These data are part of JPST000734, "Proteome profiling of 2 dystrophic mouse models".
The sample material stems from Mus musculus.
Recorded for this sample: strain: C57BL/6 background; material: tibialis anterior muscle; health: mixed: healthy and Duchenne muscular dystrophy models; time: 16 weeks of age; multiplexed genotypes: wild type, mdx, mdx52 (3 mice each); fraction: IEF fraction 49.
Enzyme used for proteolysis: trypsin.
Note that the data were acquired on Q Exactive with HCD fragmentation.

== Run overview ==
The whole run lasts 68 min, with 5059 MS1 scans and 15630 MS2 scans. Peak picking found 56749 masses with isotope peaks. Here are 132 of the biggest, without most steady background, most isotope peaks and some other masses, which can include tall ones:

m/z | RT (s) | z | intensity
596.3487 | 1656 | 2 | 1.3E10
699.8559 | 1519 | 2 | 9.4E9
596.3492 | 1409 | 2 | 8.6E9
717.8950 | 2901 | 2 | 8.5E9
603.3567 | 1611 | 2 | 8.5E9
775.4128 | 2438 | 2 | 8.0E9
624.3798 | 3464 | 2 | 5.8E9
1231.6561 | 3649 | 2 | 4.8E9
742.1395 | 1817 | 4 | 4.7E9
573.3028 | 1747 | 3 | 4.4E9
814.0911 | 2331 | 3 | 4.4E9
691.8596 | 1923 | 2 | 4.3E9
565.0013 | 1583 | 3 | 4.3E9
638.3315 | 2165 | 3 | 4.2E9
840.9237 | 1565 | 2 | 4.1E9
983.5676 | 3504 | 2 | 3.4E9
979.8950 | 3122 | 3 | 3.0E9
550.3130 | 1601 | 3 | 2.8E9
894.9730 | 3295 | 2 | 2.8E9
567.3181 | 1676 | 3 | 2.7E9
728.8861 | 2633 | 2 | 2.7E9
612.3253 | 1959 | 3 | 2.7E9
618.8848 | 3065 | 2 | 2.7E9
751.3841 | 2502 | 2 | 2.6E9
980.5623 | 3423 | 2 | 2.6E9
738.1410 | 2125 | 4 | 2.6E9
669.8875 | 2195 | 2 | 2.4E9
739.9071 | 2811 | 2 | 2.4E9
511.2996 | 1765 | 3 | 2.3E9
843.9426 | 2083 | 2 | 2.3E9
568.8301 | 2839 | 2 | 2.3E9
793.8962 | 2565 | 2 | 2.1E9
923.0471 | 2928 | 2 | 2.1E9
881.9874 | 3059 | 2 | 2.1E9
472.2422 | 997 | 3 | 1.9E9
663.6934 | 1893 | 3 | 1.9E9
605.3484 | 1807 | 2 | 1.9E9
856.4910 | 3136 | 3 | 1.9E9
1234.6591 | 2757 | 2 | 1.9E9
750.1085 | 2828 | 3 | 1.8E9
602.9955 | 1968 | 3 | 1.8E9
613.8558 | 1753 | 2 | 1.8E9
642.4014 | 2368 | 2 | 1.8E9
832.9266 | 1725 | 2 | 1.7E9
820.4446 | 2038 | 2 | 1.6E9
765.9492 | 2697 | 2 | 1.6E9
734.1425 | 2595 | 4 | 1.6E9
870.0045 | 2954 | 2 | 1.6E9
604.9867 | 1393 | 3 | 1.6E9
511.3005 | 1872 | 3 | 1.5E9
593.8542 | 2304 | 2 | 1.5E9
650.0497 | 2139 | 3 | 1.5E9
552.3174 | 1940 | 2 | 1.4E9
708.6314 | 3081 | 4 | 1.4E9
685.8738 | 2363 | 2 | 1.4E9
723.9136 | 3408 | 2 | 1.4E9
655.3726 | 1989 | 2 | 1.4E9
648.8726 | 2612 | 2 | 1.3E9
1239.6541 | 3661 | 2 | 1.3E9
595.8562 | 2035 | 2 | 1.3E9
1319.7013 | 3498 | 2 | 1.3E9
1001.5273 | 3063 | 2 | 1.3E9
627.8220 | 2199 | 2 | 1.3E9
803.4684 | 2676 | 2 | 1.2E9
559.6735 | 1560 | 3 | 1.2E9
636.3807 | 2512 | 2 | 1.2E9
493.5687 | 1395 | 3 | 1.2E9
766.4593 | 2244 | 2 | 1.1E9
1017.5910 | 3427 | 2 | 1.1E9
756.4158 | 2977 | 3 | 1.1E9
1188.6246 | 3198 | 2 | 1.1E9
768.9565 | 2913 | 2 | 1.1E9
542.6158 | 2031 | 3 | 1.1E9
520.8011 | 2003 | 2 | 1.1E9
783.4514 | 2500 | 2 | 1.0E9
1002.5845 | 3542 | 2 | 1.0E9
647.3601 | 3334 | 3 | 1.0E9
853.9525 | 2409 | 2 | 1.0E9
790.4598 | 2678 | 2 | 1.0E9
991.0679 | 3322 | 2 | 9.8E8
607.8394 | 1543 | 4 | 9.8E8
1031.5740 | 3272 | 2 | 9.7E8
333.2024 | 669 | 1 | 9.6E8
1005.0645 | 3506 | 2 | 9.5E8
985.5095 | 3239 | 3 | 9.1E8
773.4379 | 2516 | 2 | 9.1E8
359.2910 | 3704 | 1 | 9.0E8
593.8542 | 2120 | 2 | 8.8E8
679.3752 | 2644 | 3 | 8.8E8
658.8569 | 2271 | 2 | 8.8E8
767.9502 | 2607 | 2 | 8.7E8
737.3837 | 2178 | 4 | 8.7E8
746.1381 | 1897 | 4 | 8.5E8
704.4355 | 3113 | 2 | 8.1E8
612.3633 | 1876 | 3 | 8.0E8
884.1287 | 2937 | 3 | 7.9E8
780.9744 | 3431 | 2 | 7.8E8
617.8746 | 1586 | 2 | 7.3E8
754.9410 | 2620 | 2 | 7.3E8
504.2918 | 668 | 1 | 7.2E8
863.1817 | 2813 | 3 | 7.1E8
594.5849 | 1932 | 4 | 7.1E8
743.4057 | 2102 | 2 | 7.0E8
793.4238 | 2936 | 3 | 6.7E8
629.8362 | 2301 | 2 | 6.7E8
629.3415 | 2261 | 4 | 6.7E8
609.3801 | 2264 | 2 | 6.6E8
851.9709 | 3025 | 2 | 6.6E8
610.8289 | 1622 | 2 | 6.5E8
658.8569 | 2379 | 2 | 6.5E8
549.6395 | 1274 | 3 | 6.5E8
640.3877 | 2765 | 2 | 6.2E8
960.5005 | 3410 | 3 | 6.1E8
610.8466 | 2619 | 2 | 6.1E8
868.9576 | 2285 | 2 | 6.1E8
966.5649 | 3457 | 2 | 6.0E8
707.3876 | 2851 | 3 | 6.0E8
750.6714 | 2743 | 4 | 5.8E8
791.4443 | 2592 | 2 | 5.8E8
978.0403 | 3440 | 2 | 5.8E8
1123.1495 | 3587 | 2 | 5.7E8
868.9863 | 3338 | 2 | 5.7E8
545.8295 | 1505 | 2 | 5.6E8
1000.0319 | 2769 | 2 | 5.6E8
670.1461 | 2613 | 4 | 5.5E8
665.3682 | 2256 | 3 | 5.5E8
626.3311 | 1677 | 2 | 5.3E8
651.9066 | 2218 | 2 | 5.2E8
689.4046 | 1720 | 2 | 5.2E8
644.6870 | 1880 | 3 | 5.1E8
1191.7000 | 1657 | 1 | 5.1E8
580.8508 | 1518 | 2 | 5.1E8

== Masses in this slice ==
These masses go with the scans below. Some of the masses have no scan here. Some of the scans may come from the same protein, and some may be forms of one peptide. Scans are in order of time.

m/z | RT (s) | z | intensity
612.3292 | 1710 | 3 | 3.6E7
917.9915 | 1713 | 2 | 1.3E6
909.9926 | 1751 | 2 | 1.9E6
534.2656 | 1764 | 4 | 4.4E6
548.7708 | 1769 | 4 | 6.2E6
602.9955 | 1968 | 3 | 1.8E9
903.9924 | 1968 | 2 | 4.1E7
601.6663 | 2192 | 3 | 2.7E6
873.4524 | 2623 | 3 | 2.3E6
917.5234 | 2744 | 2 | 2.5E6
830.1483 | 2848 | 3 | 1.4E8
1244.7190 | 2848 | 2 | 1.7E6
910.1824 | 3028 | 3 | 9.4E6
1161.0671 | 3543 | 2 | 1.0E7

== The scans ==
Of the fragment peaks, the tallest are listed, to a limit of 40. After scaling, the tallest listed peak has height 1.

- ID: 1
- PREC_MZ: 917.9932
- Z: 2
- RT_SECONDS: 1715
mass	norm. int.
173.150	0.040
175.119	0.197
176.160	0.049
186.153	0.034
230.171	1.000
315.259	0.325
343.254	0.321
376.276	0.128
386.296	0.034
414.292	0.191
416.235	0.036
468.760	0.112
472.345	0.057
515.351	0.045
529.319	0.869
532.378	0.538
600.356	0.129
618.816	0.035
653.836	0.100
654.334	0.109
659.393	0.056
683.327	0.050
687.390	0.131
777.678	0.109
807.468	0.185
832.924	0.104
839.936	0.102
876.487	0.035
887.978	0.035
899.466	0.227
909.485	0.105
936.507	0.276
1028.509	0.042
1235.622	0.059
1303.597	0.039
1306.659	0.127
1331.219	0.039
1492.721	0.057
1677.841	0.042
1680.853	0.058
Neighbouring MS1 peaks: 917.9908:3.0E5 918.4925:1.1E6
Top candidate: [TMT6plex]-IADASPDEGW[Dioxidation]K[TMT6plex]R
Est. probability: 90%
From: Titin (Ttn, A2ASS6)
Peak annotations: 175.119 = y1 | 532.378 = y2 | 807.468 = y4 | 936.507 = y5 | 1235.622 = y8 | 1306.659 = y9 | 653.836 = y9^2+ | 1492.721 = y11 | 343.254 = b1 | 414.292 = b2 | 529.319 = b3 | 600.356 = b4 | 687.390 = b5 | 899.466 = b7 | 1028.509 = b8 | 1303.597 = b10 | 515.351 = y2-NH3 | 315.259 = a1 | 386.296 = a2 | 659.393 = a5 | 230.171 = tag ion | 654.334 = y9^2+ 13C

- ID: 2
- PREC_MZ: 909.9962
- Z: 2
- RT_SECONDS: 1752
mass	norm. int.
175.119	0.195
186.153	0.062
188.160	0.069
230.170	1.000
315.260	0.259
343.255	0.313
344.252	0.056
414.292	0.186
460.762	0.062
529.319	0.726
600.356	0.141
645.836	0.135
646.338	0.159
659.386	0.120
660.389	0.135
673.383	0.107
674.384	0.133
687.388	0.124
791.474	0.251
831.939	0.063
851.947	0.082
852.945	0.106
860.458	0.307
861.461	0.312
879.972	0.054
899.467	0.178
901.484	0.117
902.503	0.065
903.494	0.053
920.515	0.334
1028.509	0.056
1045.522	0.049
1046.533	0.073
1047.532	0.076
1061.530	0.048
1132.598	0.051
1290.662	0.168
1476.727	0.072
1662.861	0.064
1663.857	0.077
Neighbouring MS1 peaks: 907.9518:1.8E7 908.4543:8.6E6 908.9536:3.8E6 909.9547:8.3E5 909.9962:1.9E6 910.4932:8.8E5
Relative to scan 1, the neutral mass is about 15.99 Da lighter. The peaks in common include that scan's b1, b2, b3, b4, b5, b7, b8 and y1. Moved by the same mass, divided by the ion's charge: that scan's y4 to 791.474, y5 to 920.515, y9 to 1290.662, y9^2+ to 645.836, y11 to 1476.727.
Top candidate: [TMT6plex]-IADASPDEGW[Oxidation]K[TMT6plex]R
Est. probability: 75%
Also possible: another sequence or form - 25%
From: Titin (Ttn, A2ASS6), if the peptide is right
Peak annotations: 175.119 = y1 | 791.474 = y4 | 920.515 = y5 | 1132.598 = y7 | 1290.662 = y9 | 645.836 = y9^2+ | 1476.727 = y11 | 343.255 = b1 | 414.292 = b2 | 529.319 = b3 | 600.356 = b4 | 687.388 = b5 | 899.467 = b7 | 1028.509 = b8 | 902.503 = y5-H2O | 903.494 = y5-NH3 | 315.260 = a1 | 901.484 = precursor-NH3^2+ | 230.170 = tag ion | 646.338 = y9^2+ 13C

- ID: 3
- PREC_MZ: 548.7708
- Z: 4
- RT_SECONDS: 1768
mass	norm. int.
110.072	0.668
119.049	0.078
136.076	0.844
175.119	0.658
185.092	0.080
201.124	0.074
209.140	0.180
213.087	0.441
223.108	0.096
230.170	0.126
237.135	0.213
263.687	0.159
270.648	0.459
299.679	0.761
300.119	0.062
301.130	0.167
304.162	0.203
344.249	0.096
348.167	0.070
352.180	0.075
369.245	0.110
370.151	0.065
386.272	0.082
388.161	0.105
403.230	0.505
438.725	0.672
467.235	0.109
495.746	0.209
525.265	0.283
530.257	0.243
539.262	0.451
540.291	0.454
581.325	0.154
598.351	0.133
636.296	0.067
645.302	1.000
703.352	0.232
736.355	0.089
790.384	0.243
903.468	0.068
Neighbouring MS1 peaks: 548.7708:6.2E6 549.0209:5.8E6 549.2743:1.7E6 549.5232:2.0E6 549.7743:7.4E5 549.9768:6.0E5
Top candidate: [TMT6plex]-RPDYDGGSPN[Deamidated]LSYHVER
Est. probability: 98%
From: Titin (Ttn, A2ASS6)
Peak annotations: 175.119 = y1 | 304.162 = y2 | 403.230 = y3 | 540.291 = y4 | 270.648 = y4^2+ | 703.352 = y5 | 352.180 = y5^2+ | 790.384 = y6 | 903.468 = y7 | 386.272 = b1 | 598.351 = b3 | 299.679 = b3^2+ | 438.725 = b5^2+ | 467.235 = b6^2+ | 495.746 = b7^2+ | 539.262 = b8^2+ | 645.302 = b10^2+ | 581.325 = b3-NH3 | 530.257 = b8-H2O^2+ | 636.296 = b10-H2O^2+ | 736.355 = b12-H2O^2+ | 185.092 = SP internal | 201.124 = LS internal | 209.140 = HV-CO internal | 213.087 = PD internal | 237.135 = HV internal | 300.119 = SPN[Deamidated] internal | 301.130 = YH internal | 370.151 = SYH-H2O internal | 388.161 = SYH internal | 110.072 = immonium H | 136.076 = immonium Y | 230.170 = tag ion

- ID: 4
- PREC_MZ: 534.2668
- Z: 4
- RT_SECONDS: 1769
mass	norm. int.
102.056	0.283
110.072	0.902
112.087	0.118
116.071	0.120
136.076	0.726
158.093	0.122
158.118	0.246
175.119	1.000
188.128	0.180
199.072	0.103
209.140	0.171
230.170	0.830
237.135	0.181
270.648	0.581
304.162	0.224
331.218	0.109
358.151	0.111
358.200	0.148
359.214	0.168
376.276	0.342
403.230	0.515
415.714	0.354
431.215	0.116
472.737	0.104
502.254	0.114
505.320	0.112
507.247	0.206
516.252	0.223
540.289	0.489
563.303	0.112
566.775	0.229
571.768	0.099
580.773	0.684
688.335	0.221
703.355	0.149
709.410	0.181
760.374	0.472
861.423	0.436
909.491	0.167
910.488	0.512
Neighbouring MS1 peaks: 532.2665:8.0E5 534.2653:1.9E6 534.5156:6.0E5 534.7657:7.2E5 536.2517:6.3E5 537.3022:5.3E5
Top candidate: [TMT6plex]-RP[Oxidation]TDDGGSEITGYHVER
Est. probability: 70%
Also possible: another sequence or form - 30%
From: Titin (Ttn, A2ASS6), if the peptide is right
Peak annotations: 175.119 = y1 | 304.162 = y2 | 403.230 = y3 | 540.289 = y4 | 270.648 = y4^2+ | 703.355 = y5 | 760.374 = y6 | 861.423 = y7 | 431.215 = y7^2+ | 358.200 = b4^2+ | 415.714 = b5^2+ | 472.737 = b7^2+ | 516.252 = b8^2+ | 580.773 = b9^2+ | 158.093 = y1-NH3 | 507.247 = b8-H2O^2+ | 571.768 = b9-H2O^2+ | 209.140 = HV-CO internal | 237.135 = HV internal | 358.151 = GYH internal | 102.056 = immonium E | 110.072 = immonium H | 112.087 = immonium R-NH3 | 136.076 = immonium Y | 230.170 = tag ion

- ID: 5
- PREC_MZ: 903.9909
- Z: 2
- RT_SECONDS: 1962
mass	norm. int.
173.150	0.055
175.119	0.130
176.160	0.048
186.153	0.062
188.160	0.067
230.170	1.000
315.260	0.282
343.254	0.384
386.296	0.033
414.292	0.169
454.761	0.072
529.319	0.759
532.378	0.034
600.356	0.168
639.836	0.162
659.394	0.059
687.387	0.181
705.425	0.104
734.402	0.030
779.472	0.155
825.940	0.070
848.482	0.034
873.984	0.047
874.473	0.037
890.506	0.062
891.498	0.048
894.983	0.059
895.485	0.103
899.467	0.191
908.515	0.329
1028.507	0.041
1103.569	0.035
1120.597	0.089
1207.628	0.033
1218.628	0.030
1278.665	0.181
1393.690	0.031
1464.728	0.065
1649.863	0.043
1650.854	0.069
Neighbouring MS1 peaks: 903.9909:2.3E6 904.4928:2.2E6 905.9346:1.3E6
Compared with scan 1, the neutral mass is about 28.00 Da lighter. Recurring here: that scan's b2, b3, b4, b5, b7, b8, y1 and y2. Moved by the same mass, divided by the ion's charge: that scan's y4 to 779.472, y5 to 908.515, y8 to 1207.628, y9 to 1278.665, y9^2+ to 639.836.
Top candidate: [TMT6plex]-IADASPDEGW[Trp->Kynurenin]K[TMT6plex]R
Est. probability: 90%
From: Titin (Ttn, A2ASS6)
Peak annotations: 175.119 = y1 | 532.378 = y2 | 779.472 = y4 | 908.515 = y5 | 1120.597 = y7 | 1207.628 = y8 | 1278.665 = y9 | 639.836 = y9^2+ | 1393.690 = y10 | 1464.728 = y11 | 343.254 = b1 | 414.292 = b2 | 529.319 = b3 | 600.356 = b4 | 687.387 = b5 | 899.467 = b7 | 1028.507 = b8 | 705.425 = y3-NH3 | 890.506 = y5-H2O | 1103.569 = y7-NH3 | 315.260 = a1 | 386.296 = a2 | 659.394 = a5 | 894.983 = precursor-H2O^2+ | 895.485 = precursor-NH3^2+ | 734.402 = EGW[Trp->Kynurenin]K[TMT6plex] internal | 230.170 = tag ion

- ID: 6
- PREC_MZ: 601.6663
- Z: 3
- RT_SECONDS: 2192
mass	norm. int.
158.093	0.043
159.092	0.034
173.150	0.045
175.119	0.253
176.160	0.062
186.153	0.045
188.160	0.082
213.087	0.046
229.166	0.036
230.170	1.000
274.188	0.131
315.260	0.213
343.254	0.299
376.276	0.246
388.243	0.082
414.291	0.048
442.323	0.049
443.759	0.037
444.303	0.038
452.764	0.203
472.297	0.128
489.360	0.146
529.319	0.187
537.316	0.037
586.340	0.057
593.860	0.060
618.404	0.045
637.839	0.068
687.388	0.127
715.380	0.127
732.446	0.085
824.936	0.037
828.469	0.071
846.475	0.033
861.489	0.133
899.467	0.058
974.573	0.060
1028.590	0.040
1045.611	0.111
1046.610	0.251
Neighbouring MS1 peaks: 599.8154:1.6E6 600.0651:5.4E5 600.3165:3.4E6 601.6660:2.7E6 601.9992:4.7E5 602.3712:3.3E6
Relative to scan 5, this peptide measures about 3.99 Da lighter. Recurring here: scan 5's b1, b2, b3, b5, b7 and y1. Shifted by that mass, divided by the ion's charge: scan 5's y9^2+ to 637.839.
Top candidate: [TMT6plex]-IADASPDEGWK[TMT6plex]R
Est. probability: 99%
From: Titin (Ttn, A2ASS6)
Peak annotations: 175.119 = y1 | 388.243 = y4^2+ | 452.764 = y5^2+ | 637.839 = y9^2+ | 343.254 = b1 | 414.291 = b2 | 529.319 = b3 | 687.388 = b5 | 899.467 = b7 | 158.093 = y1-NH3 | 443.759 = y5-H2O^2+ | 315.260 = a1 | 159.092 = immonium W | 230.170 = tag ion

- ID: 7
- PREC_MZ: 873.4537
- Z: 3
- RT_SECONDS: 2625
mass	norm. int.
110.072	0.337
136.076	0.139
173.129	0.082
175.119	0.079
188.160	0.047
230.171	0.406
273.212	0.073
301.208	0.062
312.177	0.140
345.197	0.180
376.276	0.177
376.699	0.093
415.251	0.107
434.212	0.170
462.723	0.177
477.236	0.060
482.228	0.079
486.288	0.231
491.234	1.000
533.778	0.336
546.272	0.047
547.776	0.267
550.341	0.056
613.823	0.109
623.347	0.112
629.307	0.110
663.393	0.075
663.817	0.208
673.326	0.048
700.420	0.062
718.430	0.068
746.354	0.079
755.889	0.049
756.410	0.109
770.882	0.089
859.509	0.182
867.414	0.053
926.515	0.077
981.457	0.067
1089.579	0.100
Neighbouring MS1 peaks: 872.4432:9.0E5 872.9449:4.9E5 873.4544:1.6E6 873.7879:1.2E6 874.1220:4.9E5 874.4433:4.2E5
Top candidate: [TMT6plex]-NAAHEDGGIYSLTVENP[Oxidation]AGTK[TMT6plex]
Est. probability: 35%
Also possible: another sequence or form - 65%
From: Titin (Ttn, A2ASS6), if the peptide is right
Peak annotations: 376.276 = y1 | 718.430 = y5 | 415.251 = b2 | 486.288 = b3 | 623.347 = b4 | 312.177 = b4^2+ | 376.699 = b5^2+ | 867.414 = b6 | 434.212 = b6^2+ | 462.723 = b7^2+ | 981.457 = b8 | 491.234 = b8^2+ | 547.776 = b9^2+ | 629.307 = b10^2+ | 700.420 = y5-H2O | 482.228 = b8-H2O^2+ | 663.817 = b11-H2O^2+ | 770.882 = b13-H2O^2+ | 110.072 = immonium H | 136.076 = immonium Y | 230.171 = tag ion

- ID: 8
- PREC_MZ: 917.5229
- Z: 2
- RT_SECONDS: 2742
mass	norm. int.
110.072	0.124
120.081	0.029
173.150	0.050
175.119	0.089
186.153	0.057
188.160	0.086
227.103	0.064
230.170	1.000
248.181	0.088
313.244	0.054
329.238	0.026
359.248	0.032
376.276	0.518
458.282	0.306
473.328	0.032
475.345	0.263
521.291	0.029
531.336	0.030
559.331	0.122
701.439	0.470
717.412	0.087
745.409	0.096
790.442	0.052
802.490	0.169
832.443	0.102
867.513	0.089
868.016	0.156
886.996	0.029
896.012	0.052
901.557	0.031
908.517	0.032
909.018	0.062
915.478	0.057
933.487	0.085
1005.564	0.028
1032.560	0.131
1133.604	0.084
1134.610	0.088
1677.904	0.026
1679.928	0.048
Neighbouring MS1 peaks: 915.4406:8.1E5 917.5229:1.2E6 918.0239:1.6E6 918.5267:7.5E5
Top candidate: [TMT6plex]-K[Succinyl]TWSTVTPEVK[TMT6plex]
Est. probability: 90%
From: Titin (Ttn, A2ASS6)
Peak annotations: 376.276 = y1 | 475.345 = y2 | 701.439 = y4 | 802.490 = y5 | 901.557 = y6 | 458.282 = b1 | 559.331 = b2 | 745.409 = b3 | 832.443 = b4 | 933.487 = b5 | 1032.560 = b6 | 1133.604 = b7 | 359.248 = y1-NH3 | 915.478 = b5-H2O | 531.336 = a2 | 717.412 = a3 | 908.517 = precursor-H2O^2+ | 909.018 = precursor-NH3^2+ | 227.103 = PE internal | 230.170 = tag ion | 1134.610 = b7 13C

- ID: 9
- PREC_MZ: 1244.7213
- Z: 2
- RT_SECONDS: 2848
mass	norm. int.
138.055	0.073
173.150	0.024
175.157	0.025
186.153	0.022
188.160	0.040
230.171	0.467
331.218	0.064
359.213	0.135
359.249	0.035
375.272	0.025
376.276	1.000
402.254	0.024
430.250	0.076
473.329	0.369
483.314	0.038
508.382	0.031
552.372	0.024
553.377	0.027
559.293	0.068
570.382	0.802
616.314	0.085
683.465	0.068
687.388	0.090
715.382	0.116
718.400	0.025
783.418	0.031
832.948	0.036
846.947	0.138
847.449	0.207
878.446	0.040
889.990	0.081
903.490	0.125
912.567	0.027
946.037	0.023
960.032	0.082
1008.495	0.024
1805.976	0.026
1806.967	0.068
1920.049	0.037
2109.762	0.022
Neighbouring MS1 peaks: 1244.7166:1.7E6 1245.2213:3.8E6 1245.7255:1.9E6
Top candidate: [TMT6plex]-EAEGVYEAK[TMT6plex]EQLLPPK[TMT6plex]
Est. probability: 99%
From: Titin (Ttn, A2ASS6)
Peak annotations: 376.276 = y1 | 473.329 = y2 | 570.382 = y3 | 683.465 = y4 | 359.213 = b1 | 430.250 = b2 | 559.293 = b3 | 616.314 = b4 | 715.382 = b5 | 878.446 = b6 | 718.400 = b9^2+ | 846.947 = b11^2+ | 1805.976 = b12 | 903.490 = b12^2+ | 960.032 = b13^2+ | 359.249 = y1-NH3 | 552.372 = y3-H2O | 331.218 = a1 | 402.254 = a2 | 687.388 = a5 | 230.171 = tag ion | 847.449 = b11^2+ 13C

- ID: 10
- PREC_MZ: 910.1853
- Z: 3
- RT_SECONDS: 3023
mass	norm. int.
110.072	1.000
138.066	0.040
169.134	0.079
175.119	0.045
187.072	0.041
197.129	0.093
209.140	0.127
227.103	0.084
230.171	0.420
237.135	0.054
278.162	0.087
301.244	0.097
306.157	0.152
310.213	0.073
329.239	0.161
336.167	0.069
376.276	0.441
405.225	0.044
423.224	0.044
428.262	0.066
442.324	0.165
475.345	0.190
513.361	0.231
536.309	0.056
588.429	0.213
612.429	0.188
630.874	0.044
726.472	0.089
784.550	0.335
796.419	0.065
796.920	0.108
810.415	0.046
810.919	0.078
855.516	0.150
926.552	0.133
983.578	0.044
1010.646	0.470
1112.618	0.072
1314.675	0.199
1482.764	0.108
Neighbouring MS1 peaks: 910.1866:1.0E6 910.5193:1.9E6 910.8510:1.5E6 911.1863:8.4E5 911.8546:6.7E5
Top candidate: [TMT6plex]-VLAVNEAGESDPAHVPEPVLVK[TMT6plex]
Est. probability: 99%
From: Titin (Ttn, A2ASS6)
Peak annotations: 376.276 = y1 | 475.345 = y2 | 588.429 = y3 | 784.550 = y5 | 1010.646 = y7 | 329.239 = b1 | 442.324 = b2 | 513.361 = b3 | 612.429 = b4 | 726.472 = b5 | 855.516 = b6 | 926.552 = b7 | 983.578 = b8 | 1112.618 = b9 | 1314.675 = b11 | 1482.764 = b13 | 810.415 = b14^2+ | 301.244 = a1 | 169.134 = VP-CO internal | 187.072 = GE internal | 197.129 = VP internal | 209.140 = HV-CO internal | 227.103 = PE internal | 237.135 = HV internal | 306.157 = PAH internal | 310.213 = PVL internal | 405.225 = PAHV internal | 423.224 = VPEP internal | 536.309 = PEPVL internal | 110.072 = immonium H | 230.171 = tag ion | 810.919 = b14^2+ 13C

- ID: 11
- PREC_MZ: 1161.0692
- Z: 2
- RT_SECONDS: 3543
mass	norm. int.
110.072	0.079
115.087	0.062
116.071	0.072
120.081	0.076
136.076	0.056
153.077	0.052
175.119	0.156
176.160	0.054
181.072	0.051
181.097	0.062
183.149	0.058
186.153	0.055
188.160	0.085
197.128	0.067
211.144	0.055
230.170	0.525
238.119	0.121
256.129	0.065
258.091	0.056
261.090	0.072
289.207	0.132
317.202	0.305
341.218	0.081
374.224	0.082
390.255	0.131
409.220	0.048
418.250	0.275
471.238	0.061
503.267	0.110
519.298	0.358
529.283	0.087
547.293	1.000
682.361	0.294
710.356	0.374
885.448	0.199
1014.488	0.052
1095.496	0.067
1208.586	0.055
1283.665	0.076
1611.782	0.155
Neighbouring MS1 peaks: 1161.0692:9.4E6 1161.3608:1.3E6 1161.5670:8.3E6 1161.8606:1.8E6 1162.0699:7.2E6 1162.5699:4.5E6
Top candidate: [TMT6plex]-STEYPC[Carbamidomethyl]AGLVEGLE[Methyl]YSFR
Est. probability: 85%
Also possible: another sequence or form - 15%
From: Titin (Ttn, A2ASS6)
Peak annotations: 175.119 = y1 | 409.220 = y3 | 885.448 = y7 | 1014.488 = y8 | 1283.665 = y11 | 1611.782 = y14 | 317.202 = b1 | 418.250 = b2 | 547.293 = b3 | 710.356 = b4 | 1095.496 = b8 | 1208.586 = b9 | 529.283 = b3-H2O | 289.207 = a1 | 390.255 = a2 | 519.298 = a3 | 682.361 = a4 | 258.091 = PC[Carbamidomethyl] internal | 341.218 = AGLV internal | 120.081 = immonium F | 136.076 = immonium Y | 230.170 = tag ion

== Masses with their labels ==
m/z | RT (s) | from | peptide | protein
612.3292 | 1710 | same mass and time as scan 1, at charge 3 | [TMT6plex]-IADASPDEGW[Dioxidation]K[TMT6plex]R | Ttn
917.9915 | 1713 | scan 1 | [TMT6plex]-IADASPDEGW[Dioxidation]K[TMT6plex]R | Ttn
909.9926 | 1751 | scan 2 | [TMT6plex]-IADASPDEGW[Oxidation]K[TMT6plex]R (uncertain) | Ttn, if the peptide is right
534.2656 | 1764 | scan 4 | [TMT6plex]-RP[Oxidation]TDDGGSEITGYHVER (uncertain) | Ttn, if the peptide is right
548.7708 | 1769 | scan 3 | [TMT6plex]-RPDYDGGSPN[Deamidated]LSYHVER | Ttn
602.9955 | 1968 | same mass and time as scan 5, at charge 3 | [TMT6plex]-IADASPDEGW[Trp->Kynurenin]K[TMT6plex]R | Ttn
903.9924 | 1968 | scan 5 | [TMT6plex]-IADASPDEGW[Trp->Kynurenin]K[TMT6plex]R | Ttn
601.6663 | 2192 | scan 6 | [TMT6plex]-IADASPDEGWK[TMT6plex]R | Ttn
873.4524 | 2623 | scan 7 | [TMT6plex]-NAAHEDGGIYSLTVENP[Oxidation]AGTK[TMT6plex] (only a guess) | Ttn, if the peptide is right
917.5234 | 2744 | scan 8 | [TMT6plex]-K[Succinyl]TWSTVTPEVK[TMT6plex] | Ttn
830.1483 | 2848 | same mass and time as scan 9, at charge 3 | [TMT6plex]-EAEGVYEAK[TMT6plex]EQLLPPK[TMT6plex] | Ttn
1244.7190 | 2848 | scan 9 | [TMT6plex]-EAEGVYEAK[TMT6plex]EQLLPPK[TMT6plex] | Ttn
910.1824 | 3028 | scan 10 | [TMT6plex]-VLAVNEAGESDPAHVPEPVLVK[TMT6plex] | Ttn
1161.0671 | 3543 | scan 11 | [TMT6plex]-STEYPC[Carbamidomethyl]AGLVEGLE[Methyl]YSFR | Ttn

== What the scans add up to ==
- Scans 1, 3, 5, 6, 8, 9, 10 and 11: 6 peptides of Titin (Ttn, A2ASS6). These scans cover residues 18978-18999, 19912-19928, 20328-20339, 20532-20542, 20675-20690 and 20937-20954 of its 35213 residues. Scans 2, 4 and 7 may belong here too.